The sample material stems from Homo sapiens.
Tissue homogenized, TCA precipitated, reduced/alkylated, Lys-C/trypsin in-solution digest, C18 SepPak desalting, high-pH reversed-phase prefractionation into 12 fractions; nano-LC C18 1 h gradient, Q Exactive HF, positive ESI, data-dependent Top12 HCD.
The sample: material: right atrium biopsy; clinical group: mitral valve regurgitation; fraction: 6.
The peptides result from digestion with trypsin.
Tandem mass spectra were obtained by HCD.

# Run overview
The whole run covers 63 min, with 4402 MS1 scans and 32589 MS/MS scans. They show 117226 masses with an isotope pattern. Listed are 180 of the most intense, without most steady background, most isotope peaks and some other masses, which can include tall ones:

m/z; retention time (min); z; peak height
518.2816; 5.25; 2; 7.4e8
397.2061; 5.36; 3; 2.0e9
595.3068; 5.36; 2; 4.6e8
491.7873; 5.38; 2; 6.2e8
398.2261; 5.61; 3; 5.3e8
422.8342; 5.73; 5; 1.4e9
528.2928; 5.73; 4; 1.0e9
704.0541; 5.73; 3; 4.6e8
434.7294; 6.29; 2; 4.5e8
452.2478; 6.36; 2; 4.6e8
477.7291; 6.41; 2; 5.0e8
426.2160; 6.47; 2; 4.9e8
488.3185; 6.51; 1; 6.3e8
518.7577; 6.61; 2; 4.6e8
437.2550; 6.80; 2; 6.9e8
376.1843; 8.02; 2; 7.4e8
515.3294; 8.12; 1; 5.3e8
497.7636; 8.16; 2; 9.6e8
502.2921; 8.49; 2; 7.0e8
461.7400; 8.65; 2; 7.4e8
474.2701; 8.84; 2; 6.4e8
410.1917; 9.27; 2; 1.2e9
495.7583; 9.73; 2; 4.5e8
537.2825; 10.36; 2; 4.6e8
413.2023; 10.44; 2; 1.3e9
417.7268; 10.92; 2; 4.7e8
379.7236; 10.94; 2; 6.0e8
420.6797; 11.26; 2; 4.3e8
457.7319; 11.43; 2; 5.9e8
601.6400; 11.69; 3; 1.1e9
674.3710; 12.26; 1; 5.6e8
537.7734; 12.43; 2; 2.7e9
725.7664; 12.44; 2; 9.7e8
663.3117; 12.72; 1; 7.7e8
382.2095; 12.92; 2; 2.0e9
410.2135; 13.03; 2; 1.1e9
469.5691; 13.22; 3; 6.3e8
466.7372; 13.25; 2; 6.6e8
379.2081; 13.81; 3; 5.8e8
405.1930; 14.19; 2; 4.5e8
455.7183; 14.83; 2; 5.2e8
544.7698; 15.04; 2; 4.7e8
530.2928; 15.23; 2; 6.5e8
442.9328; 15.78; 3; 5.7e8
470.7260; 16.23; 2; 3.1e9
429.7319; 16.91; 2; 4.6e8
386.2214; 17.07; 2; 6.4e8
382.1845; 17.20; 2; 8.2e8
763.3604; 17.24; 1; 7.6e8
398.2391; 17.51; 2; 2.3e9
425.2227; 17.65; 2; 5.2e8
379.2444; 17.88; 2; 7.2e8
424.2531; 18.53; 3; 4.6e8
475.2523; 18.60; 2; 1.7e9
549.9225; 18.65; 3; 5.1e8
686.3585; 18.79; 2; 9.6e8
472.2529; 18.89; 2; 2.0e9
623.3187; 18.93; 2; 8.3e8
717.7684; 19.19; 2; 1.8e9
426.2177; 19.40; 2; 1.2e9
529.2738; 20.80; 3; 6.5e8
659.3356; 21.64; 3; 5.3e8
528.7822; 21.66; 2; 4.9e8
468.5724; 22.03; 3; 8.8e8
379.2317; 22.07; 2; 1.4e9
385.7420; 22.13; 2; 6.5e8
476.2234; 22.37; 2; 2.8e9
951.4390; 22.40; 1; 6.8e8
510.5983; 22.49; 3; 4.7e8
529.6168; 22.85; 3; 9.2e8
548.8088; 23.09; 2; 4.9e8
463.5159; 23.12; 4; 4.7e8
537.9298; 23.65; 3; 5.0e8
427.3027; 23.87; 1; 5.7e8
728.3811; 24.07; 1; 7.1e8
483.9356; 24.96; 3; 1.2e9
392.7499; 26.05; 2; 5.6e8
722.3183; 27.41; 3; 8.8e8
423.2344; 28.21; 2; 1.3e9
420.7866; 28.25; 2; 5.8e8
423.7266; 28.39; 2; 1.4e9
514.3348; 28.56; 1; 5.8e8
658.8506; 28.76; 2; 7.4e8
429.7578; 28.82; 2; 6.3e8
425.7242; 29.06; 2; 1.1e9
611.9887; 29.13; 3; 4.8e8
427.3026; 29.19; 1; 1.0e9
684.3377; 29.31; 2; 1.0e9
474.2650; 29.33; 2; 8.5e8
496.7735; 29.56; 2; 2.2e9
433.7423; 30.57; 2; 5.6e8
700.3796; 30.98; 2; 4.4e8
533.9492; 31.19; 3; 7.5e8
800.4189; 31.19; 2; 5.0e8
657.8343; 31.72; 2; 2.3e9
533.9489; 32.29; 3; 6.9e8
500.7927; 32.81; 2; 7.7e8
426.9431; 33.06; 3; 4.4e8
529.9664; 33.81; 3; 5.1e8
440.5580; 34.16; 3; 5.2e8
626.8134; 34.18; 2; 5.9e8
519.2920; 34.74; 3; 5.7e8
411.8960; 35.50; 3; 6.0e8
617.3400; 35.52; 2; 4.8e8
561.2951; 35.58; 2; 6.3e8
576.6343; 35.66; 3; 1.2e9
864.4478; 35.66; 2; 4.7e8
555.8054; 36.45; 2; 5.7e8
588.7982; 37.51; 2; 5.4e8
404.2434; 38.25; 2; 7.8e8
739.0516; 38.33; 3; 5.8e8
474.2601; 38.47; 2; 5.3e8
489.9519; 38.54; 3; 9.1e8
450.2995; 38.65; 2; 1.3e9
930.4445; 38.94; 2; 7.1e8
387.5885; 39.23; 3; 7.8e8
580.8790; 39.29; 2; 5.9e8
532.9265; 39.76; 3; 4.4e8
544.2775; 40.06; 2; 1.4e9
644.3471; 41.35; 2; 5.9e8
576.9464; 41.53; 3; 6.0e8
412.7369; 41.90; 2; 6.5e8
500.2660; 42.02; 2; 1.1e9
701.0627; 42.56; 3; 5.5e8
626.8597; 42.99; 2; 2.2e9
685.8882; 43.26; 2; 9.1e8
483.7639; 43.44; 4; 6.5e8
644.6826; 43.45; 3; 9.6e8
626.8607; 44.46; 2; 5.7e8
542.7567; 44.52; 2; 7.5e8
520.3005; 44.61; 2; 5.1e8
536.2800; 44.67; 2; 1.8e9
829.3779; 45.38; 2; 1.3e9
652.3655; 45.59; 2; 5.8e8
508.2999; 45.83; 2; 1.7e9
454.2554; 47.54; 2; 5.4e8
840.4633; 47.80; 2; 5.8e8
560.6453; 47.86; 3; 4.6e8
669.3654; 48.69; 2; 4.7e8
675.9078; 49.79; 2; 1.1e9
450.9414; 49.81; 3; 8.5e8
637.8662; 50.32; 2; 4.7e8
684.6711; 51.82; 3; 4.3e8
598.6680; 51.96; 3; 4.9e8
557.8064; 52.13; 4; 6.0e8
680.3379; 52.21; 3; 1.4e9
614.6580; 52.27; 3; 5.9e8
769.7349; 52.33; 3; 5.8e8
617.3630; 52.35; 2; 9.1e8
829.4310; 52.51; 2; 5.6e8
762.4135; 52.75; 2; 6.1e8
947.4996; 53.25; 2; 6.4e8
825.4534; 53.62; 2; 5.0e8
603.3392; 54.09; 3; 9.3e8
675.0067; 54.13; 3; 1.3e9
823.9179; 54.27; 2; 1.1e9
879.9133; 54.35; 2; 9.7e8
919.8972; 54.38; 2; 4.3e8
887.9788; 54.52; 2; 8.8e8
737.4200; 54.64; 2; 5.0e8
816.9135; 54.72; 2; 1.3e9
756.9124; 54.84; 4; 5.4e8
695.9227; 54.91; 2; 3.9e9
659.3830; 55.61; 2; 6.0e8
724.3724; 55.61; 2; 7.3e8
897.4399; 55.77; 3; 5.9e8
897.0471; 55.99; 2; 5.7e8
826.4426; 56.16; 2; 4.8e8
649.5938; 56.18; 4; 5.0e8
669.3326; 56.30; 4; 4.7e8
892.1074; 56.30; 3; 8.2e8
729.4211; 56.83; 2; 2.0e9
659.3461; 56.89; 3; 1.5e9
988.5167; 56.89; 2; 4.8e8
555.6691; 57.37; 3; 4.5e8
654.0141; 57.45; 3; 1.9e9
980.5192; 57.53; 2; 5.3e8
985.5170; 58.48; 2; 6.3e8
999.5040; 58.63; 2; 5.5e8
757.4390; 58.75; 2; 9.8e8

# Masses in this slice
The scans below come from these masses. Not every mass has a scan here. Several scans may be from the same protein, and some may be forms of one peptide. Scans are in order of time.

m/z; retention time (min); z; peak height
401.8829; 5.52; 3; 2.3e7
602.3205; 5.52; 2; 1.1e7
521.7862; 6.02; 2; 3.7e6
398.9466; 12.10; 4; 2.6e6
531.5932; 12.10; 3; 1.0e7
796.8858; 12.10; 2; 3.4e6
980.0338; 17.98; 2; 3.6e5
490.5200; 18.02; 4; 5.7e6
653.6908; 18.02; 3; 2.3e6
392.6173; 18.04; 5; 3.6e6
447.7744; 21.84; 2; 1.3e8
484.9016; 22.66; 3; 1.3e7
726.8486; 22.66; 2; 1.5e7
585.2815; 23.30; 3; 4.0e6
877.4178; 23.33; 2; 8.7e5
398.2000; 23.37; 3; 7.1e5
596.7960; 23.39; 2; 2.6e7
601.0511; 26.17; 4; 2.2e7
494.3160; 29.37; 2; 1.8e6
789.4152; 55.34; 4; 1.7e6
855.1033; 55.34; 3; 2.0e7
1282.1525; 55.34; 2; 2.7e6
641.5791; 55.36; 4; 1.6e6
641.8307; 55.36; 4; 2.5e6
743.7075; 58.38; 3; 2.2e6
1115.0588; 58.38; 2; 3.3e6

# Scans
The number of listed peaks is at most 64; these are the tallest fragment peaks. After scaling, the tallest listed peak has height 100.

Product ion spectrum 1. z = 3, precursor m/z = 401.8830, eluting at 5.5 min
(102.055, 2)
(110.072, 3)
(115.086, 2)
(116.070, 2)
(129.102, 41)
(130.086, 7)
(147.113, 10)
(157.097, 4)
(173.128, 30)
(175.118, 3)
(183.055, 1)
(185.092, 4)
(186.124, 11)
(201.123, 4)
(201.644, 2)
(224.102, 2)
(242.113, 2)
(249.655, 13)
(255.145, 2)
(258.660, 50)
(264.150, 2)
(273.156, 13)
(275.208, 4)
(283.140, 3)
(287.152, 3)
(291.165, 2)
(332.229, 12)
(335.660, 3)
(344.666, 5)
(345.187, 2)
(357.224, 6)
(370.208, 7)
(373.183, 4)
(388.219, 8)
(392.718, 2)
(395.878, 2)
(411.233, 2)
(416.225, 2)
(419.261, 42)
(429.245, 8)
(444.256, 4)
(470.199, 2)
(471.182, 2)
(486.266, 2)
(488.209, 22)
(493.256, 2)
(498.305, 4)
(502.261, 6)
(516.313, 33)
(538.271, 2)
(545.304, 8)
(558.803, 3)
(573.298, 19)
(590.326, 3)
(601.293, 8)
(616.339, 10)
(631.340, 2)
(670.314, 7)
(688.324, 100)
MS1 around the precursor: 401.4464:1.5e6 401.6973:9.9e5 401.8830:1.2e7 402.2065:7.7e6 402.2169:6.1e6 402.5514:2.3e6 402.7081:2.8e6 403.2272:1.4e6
Ions assigned: [(147.113, "y1"), (275.208, "y2"), (332.229, "y3"), (419.261, "y4"), (516.313, "y5"), (258.660, "y5 2+"), (631.340, "y6"), (502.261, "y9 2+"), (558.803, "y10 2+"), (201.123, "b2"), (357.224, "b3"), (444.256, "b4"), (573.298, "b5"), (287.152, "b5 2+"), (688.324, "b6"), (344.666, "b6 2+"), (129.102, "y1-H2O"), (130.086, "y1-NH3"), (498.305, "y5-H2O"), (249.655, "y5-H2O 2+"), (493.256, "y9-H2O 2+"), (670.314, "b6-H2O"), (335.660, "b6-H2O 2+"), (173.128, "a2"), (545.304, "a5"), (395.878, "p-H2O 3+"), (157.097, "internal PS-CO"), (185.092, "internal PS"), (186.124, "internal GK"), (224.102, "internal PSG-H2O"), (242.113, "internal PSG"), (255.145, "internal SGK-H2O"), (273.156, "internal SGK"), (370.208, "internal PSGK"), (373.183, "internal RSE"), (486.266, "internal LRSE"), (488.209, "internal RSED"), (102.055, "Imm-E")]
ID: SLRSEDPSGKK, 0.99

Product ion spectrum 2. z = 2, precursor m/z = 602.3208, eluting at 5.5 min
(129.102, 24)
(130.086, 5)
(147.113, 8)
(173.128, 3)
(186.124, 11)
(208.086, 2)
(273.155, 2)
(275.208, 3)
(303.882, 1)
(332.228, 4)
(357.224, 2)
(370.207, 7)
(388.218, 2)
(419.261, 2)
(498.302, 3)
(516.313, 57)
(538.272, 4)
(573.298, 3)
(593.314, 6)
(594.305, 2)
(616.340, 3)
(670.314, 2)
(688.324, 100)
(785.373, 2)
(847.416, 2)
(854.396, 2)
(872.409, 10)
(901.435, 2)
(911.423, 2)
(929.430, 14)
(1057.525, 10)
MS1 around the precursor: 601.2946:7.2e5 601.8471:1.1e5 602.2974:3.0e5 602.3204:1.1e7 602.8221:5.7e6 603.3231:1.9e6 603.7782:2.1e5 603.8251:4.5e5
The same neutral mass as scan 1, at another charge and at about the same time. The peaks in common include that scan's b3, b5, b6, y1, y2, y3, y4 and y5.
Ions assigned: [(147.113, "y1"), (275.208, "y2"), (332.228, "y3"), (419.261, "y4"), (516.313, "y5"), (847.416, "y8"), (357.224, "b3"), (573.298, "b5"), (688.324, "b6"), (785.373, "b7"), (872.409, "b8"), (929.430, "b9"), (1057.525, "b10"), (129.102, "y1-H2O"), (130.086, "y1-NH3"), (498.302, "y5-H2O"), (670.314, "b6-H2O"), (854.396, "b8-H2O"), (911.423, "b9-H2O"), (173.128, "a2"), (901.435, "a9"), (593.314, "p-H2O 2+"), (186.124, "internal GK"), (273.155, "internal SGK"), (370.207, "internal PSGK")]
ID: SLRSEDPSGKK, 0.99

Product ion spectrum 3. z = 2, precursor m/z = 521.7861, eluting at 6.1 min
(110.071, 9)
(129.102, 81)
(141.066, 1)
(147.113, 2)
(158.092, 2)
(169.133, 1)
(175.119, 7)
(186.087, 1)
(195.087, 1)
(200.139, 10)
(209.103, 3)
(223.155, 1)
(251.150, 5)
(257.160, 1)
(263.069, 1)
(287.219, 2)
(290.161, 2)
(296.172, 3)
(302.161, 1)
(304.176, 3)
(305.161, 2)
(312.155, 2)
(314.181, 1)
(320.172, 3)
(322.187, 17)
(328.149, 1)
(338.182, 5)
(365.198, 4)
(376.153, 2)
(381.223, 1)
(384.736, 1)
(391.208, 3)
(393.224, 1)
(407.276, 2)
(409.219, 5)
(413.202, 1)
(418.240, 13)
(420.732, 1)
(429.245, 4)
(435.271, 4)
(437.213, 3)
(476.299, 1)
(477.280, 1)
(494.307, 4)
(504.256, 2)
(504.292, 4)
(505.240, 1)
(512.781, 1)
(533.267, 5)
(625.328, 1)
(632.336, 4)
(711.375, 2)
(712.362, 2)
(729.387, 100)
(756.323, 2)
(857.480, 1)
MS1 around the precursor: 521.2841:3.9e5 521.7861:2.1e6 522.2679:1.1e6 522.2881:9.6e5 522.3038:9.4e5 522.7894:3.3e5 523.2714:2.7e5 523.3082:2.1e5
Ions assigned: [(175.119, "y1"), (418.240, "y4"), (533.267, "y5"), (632.336, "y6"), (729.387, "y7"), (365.198, "y7 2+"), (857.480, "y8"), (429.245, "y8 2+"), (186.087, "b3"), (314.181, "b4"), (625.328, "b7"), (711.375, "y7-H2O"), (712.362, "y7-NH3"), (420.732, "y8-NH3 2+"), (296.172, "b4-H2O"), (393.224, "b5-H2O"), (158.092, "a3"), (512.781, "p-H2O 2+"), (200.139, "internal AK"), (257.160, "internal GAK"), (312.155, "internal PVD"), (413.202, "internal PVDT")]
ID: GGAKPVDTAAR, 0.99

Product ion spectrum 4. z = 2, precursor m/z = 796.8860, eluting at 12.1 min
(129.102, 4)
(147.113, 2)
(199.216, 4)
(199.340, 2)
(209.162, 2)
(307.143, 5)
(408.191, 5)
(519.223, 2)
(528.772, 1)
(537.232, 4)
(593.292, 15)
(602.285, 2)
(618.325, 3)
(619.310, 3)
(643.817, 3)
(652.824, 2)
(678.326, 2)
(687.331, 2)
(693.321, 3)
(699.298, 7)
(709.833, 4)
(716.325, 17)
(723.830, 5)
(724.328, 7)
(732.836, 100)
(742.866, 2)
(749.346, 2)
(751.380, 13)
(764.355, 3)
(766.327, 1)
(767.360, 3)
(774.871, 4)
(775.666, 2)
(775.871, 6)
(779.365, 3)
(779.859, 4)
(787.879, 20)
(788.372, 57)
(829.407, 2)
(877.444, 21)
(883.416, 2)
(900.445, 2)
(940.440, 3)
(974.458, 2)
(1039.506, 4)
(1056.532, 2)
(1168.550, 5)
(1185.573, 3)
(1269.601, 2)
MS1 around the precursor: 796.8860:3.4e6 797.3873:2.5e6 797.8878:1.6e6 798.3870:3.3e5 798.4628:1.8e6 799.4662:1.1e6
Ions assigned: [(147.113, "y1"), (307.143, "y2"), (408.191, "y3"), (537.232, "y4"), (693.321, "y6"), (764.355, "y7"), (877.444, "y8"), (716.325, "b5"), (829.407, "b6"), (900.445, "b7"), (1056.532, "b9"), (528.772, "b9 2+"), (1185.573, "b10"), (593.292, "b10 2+"), (643.817, "b11 2+"), (723.830, "b12 2+"), (129.102, "y1-H2O"), (519.223, "y4-H2O"), (974.458, "y9-H2O"), (709.833, "y12-H2O 2+"), (699.298, "b5-NH3"), (883.416, "b7-NH3"), (940.440, "b8-NH3"), (1039.506, "b9-NH3"), (1168.550, "b10-NH3"), (1269.601, "b11-NH3"), (787.879, "p-H2O 2+"), (788.372, "p-NH3 2+"), (724.328, "b12 2+ iso1")]
ID: RRQC[Carbamidomethyl]DLAGVETC[Carbamidomethyl]K, 0.99

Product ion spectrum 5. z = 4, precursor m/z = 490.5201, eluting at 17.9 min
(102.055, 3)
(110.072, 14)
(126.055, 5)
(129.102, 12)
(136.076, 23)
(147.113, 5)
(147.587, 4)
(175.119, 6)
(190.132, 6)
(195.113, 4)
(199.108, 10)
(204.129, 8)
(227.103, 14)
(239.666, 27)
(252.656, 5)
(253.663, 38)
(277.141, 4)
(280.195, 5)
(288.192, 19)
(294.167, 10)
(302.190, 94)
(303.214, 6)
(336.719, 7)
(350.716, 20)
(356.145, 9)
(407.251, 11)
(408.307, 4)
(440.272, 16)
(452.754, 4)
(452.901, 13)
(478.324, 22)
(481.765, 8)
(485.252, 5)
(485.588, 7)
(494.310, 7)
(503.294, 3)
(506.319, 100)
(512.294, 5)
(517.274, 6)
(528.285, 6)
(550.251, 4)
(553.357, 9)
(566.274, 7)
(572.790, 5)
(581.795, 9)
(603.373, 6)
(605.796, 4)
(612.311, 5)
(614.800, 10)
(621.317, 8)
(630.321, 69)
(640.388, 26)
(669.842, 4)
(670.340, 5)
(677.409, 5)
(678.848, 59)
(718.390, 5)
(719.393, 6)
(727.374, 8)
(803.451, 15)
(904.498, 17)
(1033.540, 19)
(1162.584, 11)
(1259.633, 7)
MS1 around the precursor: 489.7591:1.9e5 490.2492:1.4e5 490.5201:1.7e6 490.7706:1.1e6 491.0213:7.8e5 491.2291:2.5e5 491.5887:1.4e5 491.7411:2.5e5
Ions assigned: [(147.113, "y1"), (303.214, "y2"), (440.272, "y3"), (553.357, "y4"), (640.388, "y5"), (803.451, "y6"), (904.498, "y7"), (452.754, "y7 2+"), (1033.540, "y8"), (517.274, "y8 2+"), (1162.584, "y9"), (581.795, "y9 2+"), (1259.633, "y10"), (630.321, "y10 2+"), (678.848, "y11 2+"), (452.901, "y11 3+"), (727.374, "y12 2+"), (485.252, "y12 3+"), (294.167, "b2"), (147.587, "b2 2+"), (407.251, "b3"), (204.129, "b3 2+"), (506.319, "b4"), (253.663, "b4 2+"), (603.373, "b5"), (302.190, "b5 2+"), (350.716, "b6 2+"), (528.285, "b9 2+"), (129.102, "y1-H2O"), (572.790, "y9-H2O 2+"), (621.317, "y10-H2O 2+"), (669.842, "y11-H2O 2+"), (670.340, "y11-NH3 2+"), (277.141, "b2-NH3"), (478.324, "a4"), (195.113, "internal PP"), (199.108, "internal PE-CO"), (227.103, "internal PE"), (356.145, "internal PEE"), (550.251, "internal PPPEE"), (102.055, "Imm-E"), (110.072, "Imm-H"), (136.076, "Imm-Y"), (485.588, "y12 3+ iso1")]
ID: HRLVPPPEETYSLHRK, 0.99

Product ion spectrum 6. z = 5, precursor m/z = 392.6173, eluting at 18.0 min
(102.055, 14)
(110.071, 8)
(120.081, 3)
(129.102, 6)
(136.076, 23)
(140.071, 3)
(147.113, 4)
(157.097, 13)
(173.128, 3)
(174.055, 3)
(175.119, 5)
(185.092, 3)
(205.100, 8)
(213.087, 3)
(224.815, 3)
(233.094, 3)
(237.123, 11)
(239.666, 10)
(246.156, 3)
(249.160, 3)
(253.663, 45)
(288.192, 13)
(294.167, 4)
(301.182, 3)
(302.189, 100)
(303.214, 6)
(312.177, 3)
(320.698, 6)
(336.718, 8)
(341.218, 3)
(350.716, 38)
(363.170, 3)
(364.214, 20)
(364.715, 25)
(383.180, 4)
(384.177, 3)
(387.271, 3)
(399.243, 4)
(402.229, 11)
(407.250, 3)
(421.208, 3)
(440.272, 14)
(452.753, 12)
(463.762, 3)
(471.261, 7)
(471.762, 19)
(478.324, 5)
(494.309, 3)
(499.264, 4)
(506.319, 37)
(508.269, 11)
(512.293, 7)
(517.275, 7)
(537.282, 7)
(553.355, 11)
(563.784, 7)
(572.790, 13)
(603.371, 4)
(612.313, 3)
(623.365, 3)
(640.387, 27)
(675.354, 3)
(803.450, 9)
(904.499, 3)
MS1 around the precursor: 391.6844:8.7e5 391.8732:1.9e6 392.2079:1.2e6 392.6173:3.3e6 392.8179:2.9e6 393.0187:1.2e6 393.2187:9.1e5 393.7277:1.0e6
Same neutral mass as scan 5, in a different charge state and at about the same time. Recurring here: that scan's y2, y3, y4, y5, y6, y7, y7 2+ and y8 2+.
Ions assigned: [(147.113, "y1"), (303.214, "y2"), (440.272, "y3"), (553.355, "y4"), (640.387, "y5"), (320.698, "y5 2+"), (803.450, "y6"), (402.229, "y6 2+"), (904.499, "y7"), (452.753, "y7 2+"), (517.275, "y8 2+"), (294.167, "b2"), (407.250, "b3"), (506.319, "b4"), (253.663, "b4 2+"), (603.371, "b5"), (302.189, "b5 2+"), (350.716, "b6 2+"), (399.243, "b7 2+"), (463.762, "b8 2+"), (129.102, "y1-H2O"), (623.365, "y5-NH3"), (508.269, "y8-H2O 2+"), (572.790, "y9-H2O 2+"), (478.324, "a4"), (421.208, "internal PPPE"), (102.055, "Imm-E"), (110.071, "Imm-H"), (136.076, "Imm-Y")]
ID: HRLVPPPEETYSLHRK, 0.99

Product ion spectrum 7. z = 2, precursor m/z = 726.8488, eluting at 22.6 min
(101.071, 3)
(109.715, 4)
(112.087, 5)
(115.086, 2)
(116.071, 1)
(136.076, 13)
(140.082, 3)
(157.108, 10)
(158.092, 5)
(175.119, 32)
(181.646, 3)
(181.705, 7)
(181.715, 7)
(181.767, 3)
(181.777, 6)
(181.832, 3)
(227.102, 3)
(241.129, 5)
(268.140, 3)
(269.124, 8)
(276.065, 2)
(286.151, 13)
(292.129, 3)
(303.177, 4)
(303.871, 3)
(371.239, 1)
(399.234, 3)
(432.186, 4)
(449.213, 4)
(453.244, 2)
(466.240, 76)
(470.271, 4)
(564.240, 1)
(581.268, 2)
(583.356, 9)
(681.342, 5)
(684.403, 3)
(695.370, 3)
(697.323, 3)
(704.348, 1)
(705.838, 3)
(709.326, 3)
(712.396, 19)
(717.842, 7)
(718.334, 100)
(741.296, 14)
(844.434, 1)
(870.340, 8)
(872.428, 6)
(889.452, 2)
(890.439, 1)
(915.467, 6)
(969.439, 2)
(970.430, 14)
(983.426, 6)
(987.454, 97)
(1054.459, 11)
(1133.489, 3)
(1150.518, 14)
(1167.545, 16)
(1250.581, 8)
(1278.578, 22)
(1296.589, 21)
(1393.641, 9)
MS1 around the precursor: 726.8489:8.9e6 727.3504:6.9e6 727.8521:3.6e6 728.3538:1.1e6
Ions assigned: [(175.119, "y1"), (303.177, "y2"), (466.240, "y3"), (581.268, "y4"), (741.296, "y5"), (870.340, "y6"), (983.426, "y7"), (1054.459, "y8"), (1167.545, "y9"), (1296.589, "y10"), (286.151, "b2"), (399.234, "b3"), (470.271, "b4"), (583.356, "b5"), (712.396, "b6"), (872.428, "b7"), (987.454, "b8"), (1150.518, "b9"), (1278.578, "b10"), (157.108, "y1-H2O"), (158.092, "y1-NH3"), (449.213, "y3-NH3"), (564.240, "y4-NH3"), (268.140, "b2-H2O"), (269.124, "b2-NH3"), (453.244, "b4-NH3"), (695.370, "b6-NH3"), (969.439, "b8-H2O"), (970.430, "b8-NH3"), (1133.489, "b9-NH3"), (371.239, "a3"), (684.403, "a6"), (844.434, "a7"), (1250.581, "a10"), (717.842, "p-H2O 2+"), (718.334, "p-NH3 2+"), (276.065, "internal C[Carbamidomethyl]D"), (292.129, "internal YQ"), (101.071, "Imm-Q"), (112.087, "Imm-R-NH3"), (136.076, "Imm-Y")]
ID: RELALEC[Carbamidomethyl]DYQR, 0.99

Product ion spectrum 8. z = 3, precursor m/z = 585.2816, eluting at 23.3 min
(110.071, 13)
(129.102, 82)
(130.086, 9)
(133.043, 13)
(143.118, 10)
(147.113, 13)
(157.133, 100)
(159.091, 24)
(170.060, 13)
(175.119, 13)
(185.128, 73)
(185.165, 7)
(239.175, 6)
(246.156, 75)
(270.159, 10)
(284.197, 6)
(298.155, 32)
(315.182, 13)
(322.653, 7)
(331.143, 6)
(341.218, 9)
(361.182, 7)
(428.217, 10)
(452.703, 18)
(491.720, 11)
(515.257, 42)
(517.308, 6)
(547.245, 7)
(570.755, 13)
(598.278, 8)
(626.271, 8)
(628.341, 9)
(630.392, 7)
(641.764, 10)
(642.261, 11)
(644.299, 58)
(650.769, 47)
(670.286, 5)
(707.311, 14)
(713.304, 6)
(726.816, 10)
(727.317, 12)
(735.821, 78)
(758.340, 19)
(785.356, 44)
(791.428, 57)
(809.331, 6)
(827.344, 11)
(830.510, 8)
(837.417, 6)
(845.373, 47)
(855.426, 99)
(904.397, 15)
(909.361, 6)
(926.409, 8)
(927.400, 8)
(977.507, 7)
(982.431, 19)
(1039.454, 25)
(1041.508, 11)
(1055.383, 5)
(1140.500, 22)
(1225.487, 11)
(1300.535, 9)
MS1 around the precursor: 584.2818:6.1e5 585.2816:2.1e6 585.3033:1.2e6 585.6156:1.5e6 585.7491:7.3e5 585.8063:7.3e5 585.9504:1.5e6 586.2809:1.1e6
Ions assigned: [(175.119, "y1"), (246.156, "y2"), (361.182, "y3"), (547.245, "y5"), (644.299, "y6"), (322.653, "y6 2+"), (758.340, "y7"), (845.373, "y8"), (982.431, "y9"), (491.720, "y9 2+"), (1039.454, "y10"), (1140.500, "y11"), (570.755, "y11 2+"), (1300.535, "y12"), (650.769, "y12 2+"), (707.311, "y13 2+"), (735.821, "y14 2+"), (785.356, "y15 2+"), (185.128, "b2"), (284.197, "b3"), (341.218, "b4"), (641.764, "y12-H2O 2+"), (642.261, "y12-NH3 2+"), (726.816, "y14-H2O 2+"), (157.133, "a2"), (331.143, "internal GIC[Carbamidomethyl]"), (110.071, "Imm-H"), (133.043, "Imm-C(cam)"), (727.317, "y14-H2O 2+ iso1")]
ID: ALVGIC[Carbamidomethyl]TGHSNPGEDAR, 0.99

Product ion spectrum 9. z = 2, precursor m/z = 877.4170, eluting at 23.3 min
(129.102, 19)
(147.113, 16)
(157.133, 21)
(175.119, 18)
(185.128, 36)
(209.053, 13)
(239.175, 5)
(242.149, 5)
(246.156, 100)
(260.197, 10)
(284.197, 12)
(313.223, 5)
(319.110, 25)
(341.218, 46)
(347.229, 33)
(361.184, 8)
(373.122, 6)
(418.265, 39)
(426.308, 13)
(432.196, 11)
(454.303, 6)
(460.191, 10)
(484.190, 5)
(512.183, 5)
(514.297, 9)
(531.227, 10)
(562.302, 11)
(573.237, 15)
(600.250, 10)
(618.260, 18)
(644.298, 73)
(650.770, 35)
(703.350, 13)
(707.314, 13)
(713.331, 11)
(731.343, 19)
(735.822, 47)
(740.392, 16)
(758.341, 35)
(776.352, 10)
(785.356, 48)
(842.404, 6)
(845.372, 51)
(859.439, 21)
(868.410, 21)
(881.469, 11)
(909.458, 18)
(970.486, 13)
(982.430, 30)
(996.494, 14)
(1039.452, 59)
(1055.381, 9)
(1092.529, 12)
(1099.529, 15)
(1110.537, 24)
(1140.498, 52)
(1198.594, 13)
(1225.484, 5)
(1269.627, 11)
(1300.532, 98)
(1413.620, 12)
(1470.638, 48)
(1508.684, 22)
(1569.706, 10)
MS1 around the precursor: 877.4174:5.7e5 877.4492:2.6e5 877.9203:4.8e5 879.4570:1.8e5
Same neutral mass as scan 8, in a different charge state and at about the same time. The peaks in common include that scan's y9, y10, y11, y12, y12 2+, y13 2+, y14 2+ and y15 2+.
Ions assigned: [(175.119, "y1"), (246.156, "y2"), (361.184, "y3"), (644.298, "y6"), (758.341, "y7"), (845.372, "y8"), (982.430, "y9"), (1039.452, "y10"), (1140.498, "y11"), (1300.532, "y12"), (650.770, "y12 2+"), (1413.620, "y13"), (707.314, "y13 2+"), (1470.638, "y14"), (735.822, "y14 2+"), (1569.706, "y15"), (785.356, "y15 2+"), (185.128, "b2"), (284.197, "b3"), (341.218, "b4"), (454.303, "b5"), (909.458, "b9"), (996.494, "b10"), (1110.537, "b11"), (1508.684, "b15"), (776.352, "y15-H2O 2+"), (1092.529, "b11-H2O"), (157.133, "a2"), (313.223, "a4"), (426.308, "a5"), (881.469, "a9"), (868.410, "p-H2O 2+")]
ID: ALVGIC[Carbamidomethyl]TGHSNPGEDAR, 0.99

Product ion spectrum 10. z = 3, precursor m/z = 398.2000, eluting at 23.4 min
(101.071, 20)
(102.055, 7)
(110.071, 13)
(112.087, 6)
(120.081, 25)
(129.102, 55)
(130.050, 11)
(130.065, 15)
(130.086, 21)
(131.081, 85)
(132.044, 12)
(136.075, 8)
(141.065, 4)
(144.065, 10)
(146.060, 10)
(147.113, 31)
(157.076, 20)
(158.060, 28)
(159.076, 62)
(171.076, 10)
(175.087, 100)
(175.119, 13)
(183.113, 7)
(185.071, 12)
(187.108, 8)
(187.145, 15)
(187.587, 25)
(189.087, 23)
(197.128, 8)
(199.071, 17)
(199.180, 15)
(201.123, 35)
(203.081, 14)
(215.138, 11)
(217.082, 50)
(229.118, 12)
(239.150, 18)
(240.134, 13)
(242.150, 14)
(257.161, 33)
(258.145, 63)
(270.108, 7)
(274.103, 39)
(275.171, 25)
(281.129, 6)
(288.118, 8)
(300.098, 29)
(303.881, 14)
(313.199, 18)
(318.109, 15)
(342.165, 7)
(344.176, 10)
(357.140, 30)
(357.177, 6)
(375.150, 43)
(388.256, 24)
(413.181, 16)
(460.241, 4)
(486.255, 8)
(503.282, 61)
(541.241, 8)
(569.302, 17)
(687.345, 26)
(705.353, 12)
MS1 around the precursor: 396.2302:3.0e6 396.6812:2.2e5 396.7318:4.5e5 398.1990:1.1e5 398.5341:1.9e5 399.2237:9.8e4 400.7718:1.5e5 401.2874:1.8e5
Ions assigned: [(147.113, "y1"), (275.171, "y2"), (388.256, "y3"), (503.282, "y4"), (705.353, "y5"), (159.076, "b2"), (274.103, "b3"), (375.150, "b4"), (129.102, "y1-H2O"), (130.086, "y1-NH3"), (257.161, "y2-H2O"), (258.145, "y2-NH3"), (486.255, "y4-NH3"), (687.345, "y5-H2O"), (344.176, "y5-H2O 2+"), (141.065, "b2-H2O"), (357.140, "b4-H2O"), (131.081, "a2"), (270.108, "internal ADT-H2O"), (288.118, "internal ADT"), (357.177, "internal DIQ"), (101.071, "Imm-Q")]
ID: SADTLW[Oxidation]DIQK, 0.90

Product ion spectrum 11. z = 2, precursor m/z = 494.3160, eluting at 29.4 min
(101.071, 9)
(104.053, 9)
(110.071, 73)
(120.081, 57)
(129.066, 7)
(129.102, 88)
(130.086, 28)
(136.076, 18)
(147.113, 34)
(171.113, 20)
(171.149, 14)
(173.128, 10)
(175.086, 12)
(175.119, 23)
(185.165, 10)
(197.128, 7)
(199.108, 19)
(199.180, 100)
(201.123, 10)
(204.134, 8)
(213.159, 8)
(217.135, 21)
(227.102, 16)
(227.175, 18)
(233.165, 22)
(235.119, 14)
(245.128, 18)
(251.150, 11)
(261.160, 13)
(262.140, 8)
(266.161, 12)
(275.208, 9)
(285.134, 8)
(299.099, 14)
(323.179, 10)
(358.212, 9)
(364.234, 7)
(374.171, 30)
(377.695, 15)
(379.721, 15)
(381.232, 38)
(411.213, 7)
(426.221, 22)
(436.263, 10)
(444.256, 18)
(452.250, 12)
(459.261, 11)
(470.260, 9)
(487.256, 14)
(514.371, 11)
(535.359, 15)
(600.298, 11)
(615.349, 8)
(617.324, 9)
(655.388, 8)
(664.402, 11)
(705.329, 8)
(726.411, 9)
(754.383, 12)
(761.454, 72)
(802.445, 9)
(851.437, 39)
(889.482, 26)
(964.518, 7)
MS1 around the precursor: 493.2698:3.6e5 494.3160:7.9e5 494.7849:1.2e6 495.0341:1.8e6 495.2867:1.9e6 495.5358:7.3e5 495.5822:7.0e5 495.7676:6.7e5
Ions assigned: [(147.113, "y1"), (275.208, "y2"), (535.359, "y4"), (664.402, "y5"), (761.454, "y6"), (381.232, "y6 2+"), (227.175, "b2"), (129.102, "y1-H2O"), (130.086, "y1-NH3"), (199.180, "a2"), (374.171, "internal PEF"), (487.256, "internal IPEF"), (615.349, "internal PEFIK"), (120.081, "Imm-F")]
ID: LIPEFIKK, 0.95

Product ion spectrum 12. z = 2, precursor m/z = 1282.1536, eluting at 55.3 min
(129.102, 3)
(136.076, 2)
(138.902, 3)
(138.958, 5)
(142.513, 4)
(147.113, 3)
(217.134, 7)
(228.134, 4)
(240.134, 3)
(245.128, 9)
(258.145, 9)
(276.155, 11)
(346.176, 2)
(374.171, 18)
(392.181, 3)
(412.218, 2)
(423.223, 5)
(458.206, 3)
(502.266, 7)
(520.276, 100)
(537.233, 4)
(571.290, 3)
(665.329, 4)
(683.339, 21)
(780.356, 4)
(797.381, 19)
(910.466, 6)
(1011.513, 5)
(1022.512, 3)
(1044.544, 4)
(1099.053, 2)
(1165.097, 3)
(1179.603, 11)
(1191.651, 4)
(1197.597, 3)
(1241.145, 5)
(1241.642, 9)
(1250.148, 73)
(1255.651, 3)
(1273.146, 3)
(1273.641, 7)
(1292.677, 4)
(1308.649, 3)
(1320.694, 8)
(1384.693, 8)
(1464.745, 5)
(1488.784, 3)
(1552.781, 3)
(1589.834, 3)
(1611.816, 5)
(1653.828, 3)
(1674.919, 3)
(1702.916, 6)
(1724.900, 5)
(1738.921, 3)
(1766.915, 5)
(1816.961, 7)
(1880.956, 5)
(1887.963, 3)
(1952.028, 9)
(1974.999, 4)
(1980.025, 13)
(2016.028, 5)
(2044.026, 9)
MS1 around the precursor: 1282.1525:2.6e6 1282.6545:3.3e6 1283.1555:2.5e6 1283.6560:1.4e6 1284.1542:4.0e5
Ions assigned: [(147.113, "y1"), (276.155, "y2"), (423.223, "y3"), (520.276, "y4"), (683.339, "y5"), (797.381, "y6"), (910.466, "y7"), (1011.513, "y8"), (1179.603, "y10"), (1308.649, "y11"), (1464.745, "y12"), (1611.816, "y13"), (1724.900, "y14"), (1887.963, "y15"), (1974.999, "y16"), (1044.544, "y17 2+"), (228.134, "b3"), (1255.651, "b11"), (1384.693, "b12"), (1552.781, "b14"), (1653.828, "b15"), (1766.915, "b16"), (1880.956, "b17"), (2044.026, "b18"), (1022.512, "b18 2+"), (129.102, "y1-H2O"), (258.145, "y2-H2O"), (502.266, "y4-H2O"), (665.329, "y5-H2O"), (780.356, "y6-NH3"), (412.218, "b5-CH4SO"), (458.206, "b5-H2O"), (571.290, "b6-H2O"), (1191.651, "b11-CH4SO"), (1320.694, "b12-CH4SO"), (1488.784, "b14-CH4SO"), (1589.834, "b15-CH4SO"), (1702.916, "b16-CH4SO"), (1816.961, "b17-CH4SO"), (1980.025, "b18-CH4SO"), (1738.921, "a16"), (2016.028, "a18"), (1250.148, "p-CH4SO 2+"), (1273.146, "p-H2O 2+"), (1273.641, "p-NH3 2+"), (217.134, "internal PF-CO"), (245.128, "internal PF"), (374.171, "internal PFE"), (537.233, "internal YPFE"), (136.076, "Imm-Y")]
ID: GLGM[Oxidation]TLSYLFREPATINYPFEK, 0.99

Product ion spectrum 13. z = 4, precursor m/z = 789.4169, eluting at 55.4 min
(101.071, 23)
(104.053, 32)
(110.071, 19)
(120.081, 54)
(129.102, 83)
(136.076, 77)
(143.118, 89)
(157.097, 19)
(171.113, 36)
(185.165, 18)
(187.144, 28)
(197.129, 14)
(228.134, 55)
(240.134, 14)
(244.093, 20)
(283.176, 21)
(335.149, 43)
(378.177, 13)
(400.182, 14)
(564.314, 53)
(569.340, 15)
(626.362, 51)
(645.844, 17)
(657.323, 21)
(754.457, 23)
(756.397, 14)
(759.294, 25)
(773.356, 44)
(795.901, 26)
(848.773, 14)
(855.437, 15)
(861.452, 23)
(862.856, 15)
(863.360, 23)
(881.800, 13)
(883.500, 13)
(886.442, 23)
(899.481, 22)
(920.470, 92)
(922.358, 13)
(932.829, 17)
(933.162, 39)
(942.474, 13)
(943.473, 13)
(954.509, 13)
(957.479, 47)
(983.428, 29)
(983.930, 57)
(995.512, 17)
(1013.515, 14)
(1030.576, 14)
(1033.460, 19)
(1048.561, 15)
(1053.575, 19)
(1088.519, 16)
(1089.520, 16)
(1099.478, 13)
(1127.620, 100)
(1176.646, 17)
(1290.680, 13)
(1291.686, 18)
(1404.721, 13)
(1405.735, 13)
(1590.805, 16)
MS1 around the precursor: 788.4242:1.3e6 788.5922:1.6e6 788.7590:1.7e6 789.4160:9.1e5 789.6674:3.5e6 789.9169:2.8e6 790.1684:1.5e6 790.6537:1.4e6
Ions assigned: [(569.340, "y5"), (626.362, "y6"), (754.457, "y7"), (883.500, "y8"), (1030.576, "y9"), (1127.620, "y10"), (564.314, "y10 2+"), (1290.680, "y11"), (645.844, "y11 2+"), (1404.721, "y12"), (861.452, "y22 3+"), (995.512, "y26 3+"), (171.113, "b2"), (228.134, "b3"), (143.118, "a2"), (283.176, "internal KGP"), (104.053, "Imm-M"), (120.081, "Imm-F"), (136.076, "Imm-Y"), (1291.686, "y11 iso1"), (1405.735, "y12 iso1")]
ID: GLGMTLSYLFREPATINYPFEKGPLSPR, 0.90

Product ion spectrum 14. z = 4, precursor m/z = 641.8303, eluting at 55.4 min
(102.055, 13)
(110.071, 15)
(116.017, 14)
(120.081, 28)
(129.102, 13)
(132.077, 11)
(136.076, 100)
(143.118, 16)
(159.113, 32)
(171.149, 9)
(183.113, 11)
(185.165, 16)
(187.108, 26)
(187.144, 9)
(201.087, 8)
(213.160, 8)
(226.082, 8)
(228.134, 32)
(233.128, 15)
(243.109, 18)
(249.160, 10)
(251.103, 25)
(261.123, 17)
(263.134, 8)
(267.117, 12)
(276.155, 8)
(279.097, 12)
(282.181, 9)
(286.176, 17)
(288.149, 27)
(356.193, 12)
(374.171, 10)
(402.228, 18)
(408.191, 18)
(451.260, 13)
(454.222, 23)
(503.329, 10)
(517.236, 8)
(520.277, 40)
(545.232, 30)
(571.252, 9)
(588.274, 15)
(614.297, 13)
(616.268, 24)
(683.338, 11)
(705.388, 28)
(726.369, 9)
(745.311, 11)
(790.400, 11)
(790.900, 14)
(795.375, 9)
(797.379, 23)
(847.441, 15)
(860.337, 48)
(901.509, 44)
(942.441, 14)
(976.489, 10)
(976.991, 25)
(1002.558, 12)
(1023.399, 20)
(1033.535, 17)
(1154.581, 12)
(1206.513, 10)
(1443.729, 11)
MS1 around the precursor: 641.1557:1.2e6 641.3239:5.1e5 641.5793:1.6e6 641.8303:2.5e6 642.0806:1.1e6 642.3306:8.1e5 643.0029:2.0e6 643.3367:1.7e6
Ions assigned: [(276.155, "y2"), (520.277, "y4"), (683.338, "y5"), (797.379, "y6"), (228.134, "b3"), (129.102, "y1-H2O"), (143.118, "a2"), (286.176, "internal ATI"), (374.171, "internal PFE"), (408.191, "internal YPF"), (102.055, "Imm-E"), (120.081, "Imm-F"), (136.076, "Imm-Y")]
ID: GLGM[Oxidation]TLSYLFREPATINYPFEK at M+1, 0.55

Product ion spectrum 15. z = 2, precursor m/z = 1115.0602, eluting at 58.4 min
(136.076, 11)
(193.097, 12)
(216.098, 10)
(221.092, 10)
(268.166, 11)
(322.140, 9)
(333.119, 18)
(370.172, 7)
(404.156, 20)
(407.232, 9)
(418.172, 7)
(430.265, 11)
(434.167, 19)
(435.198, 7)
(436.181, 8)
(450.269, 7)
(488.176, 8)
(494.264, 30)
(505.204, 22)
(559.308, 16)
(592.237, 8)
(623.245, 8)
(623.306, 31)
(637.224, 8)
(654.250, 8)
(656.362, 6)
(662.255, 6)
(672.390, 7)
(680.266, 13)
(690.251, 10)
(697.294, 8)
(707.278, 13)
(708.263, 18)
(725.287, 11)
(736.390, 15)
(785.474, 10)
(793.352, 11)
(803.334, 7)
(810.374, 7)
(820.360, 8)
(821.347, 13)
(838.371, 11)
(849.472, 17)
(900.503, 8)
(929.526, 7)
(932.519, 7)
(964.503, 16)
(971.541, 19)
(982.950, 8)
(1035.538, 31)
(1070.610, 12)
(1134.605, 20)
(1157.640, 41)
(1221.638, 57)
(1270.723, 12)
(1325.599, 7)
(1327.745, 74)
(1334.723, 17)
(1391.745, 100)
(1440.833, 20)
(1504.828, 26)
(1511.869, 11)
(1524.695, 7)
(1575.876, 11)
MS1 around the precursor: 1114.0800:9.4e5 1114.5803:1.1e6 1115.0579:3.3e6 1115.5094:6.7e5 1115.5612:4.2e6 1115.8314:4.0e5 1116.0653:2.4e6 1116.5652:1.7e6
Ions assigned: [(407.232, "y3"), (494.264, "y4"), (623.306, "y5"), (736.390, "y6"), (849.472, "y7"), (964.503, "y8"), (1035.538, "y9"), (1134.605, "y10"), (1221.638, "y11"), (1334.723, "y12"), (1391.745, "y13"), (1504.828, "y14"), (1575.876, "y15"), (221.092, "b2"), (322.140, "b3"), (436.181, "b4"), (654.250, "b5"), (725.287, "b6"), (838.371, "b7"), (430.265, "y4-CH4SO"), (559.308, "y5-CH4SO"), (672.390, "y6-CH4SO"), (785.474, "y7-CH4SO"), (900.503, "y8-CH4SO"), (971.541, "y9-CH4SO"), (1070.610, "y10-CH4SO"), (1157.640, "y11-CH4SO"), (1270.723, "y12-CH4SO"), (1327.745, "y13-CH4SO"), (1440.833, "y14-CH4SO"), (1511.869, "y15-CH4SO"), (418.172, "b4-H2O"), (637.224, "b5-NH3"), (707.278, "b6-H2O"), (708.263, "b6-NH3"), (820.360, "b7-H2O"), (821.347, "b7-NH3"), (193.097, "a2"), (697.294, "a6"), (810.374, "a7"), (216.098, "internal TN"), (333.119, "internal NW[Dioxidation]"), (404.156, "internal NW[Dioxidation]A"), (434.167, "internal TNW[Dioxidation]"), (505.204, "internal TNW[Dioxidation]A"), (136.076, "Imm-Y")]
ID: GYTNW[Dioxidation]AIGLSVADLIESM[Oxidation]LK, 0.90

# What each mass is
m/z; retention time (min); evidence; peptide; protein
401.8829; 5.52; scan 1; SLRSEDPSGKK; COQ8A
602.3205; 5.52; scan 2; SLRSEDPSGKK; COQ8A
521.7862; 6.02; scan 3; GGAKPVDTAAR; EIF4B
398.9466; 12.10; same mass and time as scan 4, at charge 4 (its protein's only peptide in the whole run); RRQC[Carbamidomethyl]DLAGVETC[Carbamidomethyl]K; LCMT1 (rests on one peptide)
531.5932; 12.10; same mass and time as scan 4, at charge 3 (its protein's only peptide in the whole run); RRQC[Carbamidomethyl]DLAGVETC[Carbamidomethyl]K; LCMT1 (rests on one peptide)
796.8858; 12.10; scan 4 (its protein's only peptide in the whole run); RRQC[Carbamidomethyl]DLAGVETC[Carbamidomethyl]K; LCMT1 (rests on one peptide)
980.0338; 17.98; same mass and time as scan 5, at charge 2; HRLVPPPEETYSLHRK; COQ8A
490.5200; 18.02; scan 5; HRLVPPPEETYSLHRK; COQ8A
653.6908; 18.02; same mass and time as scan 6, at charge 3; HRLVPPPEETYSLHRK; COQ8A
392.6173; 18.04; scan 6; HRLVPPPEETYSLHRK; COQ8A
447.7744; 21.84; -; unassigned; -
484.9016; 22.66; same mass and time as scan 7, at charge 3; RELALEC[Carbamidomethyl]DYQR; COQ8A
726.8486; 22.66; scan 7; RELALEC[Carbamidomethyl]DYQR; COQ8A
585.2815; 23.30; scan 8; ALVGIC[Carbamidomethyl]TGHSNPGEDAR; RFTN1
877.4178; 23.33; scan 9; ALVGIC[Carbamidomethyl]TGHSNPGEDAR; RFTN1
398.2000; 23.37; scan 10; SADTLW[Oxidation]DIQK; LDHB
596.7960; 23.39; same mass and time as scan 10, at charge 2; SADTLW[Oxidation]DIQK; LDHB
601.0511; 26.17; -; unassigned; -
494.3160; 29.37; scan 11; LIPEFIKK; RFTN1
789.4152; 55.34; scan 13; GLGMTLSYLFREPATINYPFEKGPLSPR; NDUFS8
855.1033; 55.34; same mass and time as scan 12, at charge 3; GLGM[Oxidation]TLSYLFREPATINYPFEK; NDUFS8
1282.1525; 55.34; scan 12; GLGM[Oxidation]TLSYLFREPATINYPFEK; NDUFS8
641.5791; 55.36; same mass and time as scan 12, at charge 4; GLGM[Oxidation]TLSYLFREPATINYPFEK; NDUFS8
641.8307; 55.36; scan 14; GLGM[Oxidation]TLSYLFREPATINYPFEK at M+1 (uncertain); NDUFS8, if the peptide is right
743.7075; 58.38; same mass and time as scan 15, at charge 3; GYTNW[Dioxidation]AIGLSVADLIESM[Oxidation]LK; LDHB
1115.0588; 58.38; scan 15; GYTNW[Dioxidation]AIGLSVADLIESM[Oxidation]LK; LDHB

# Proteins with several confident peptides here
- Scans 1, 2, 5, 6 and 7: 3 peptides of Atypical kinase COQ8A, mitochondrial (COQ8A, Q8NI60). These scans cover residues 236-246, 400-410 and 597-612 of its 647 residues.
- Scans 8, 9 and 11: 2 peptides of Raftlin (RFTN1, Q14699). These scans cover residues 140-147 and 546-562 of its 578 residues.
- Scans 10 and 15: 2 peptides of L-lactate dehydrogenase B chain (LDHB, P07195). These scans cover residues 247-266 and 320-329 of its 334 residues.
- Scans 12 and 13: 2 peptides of NADH dehydrogenase [ubiquinone] iron-sulfur protein 8, mitochondrial (NDUFS8, O00217). These scans cover residues 67-94 of its 210 residues. Scan 14 may belong here too.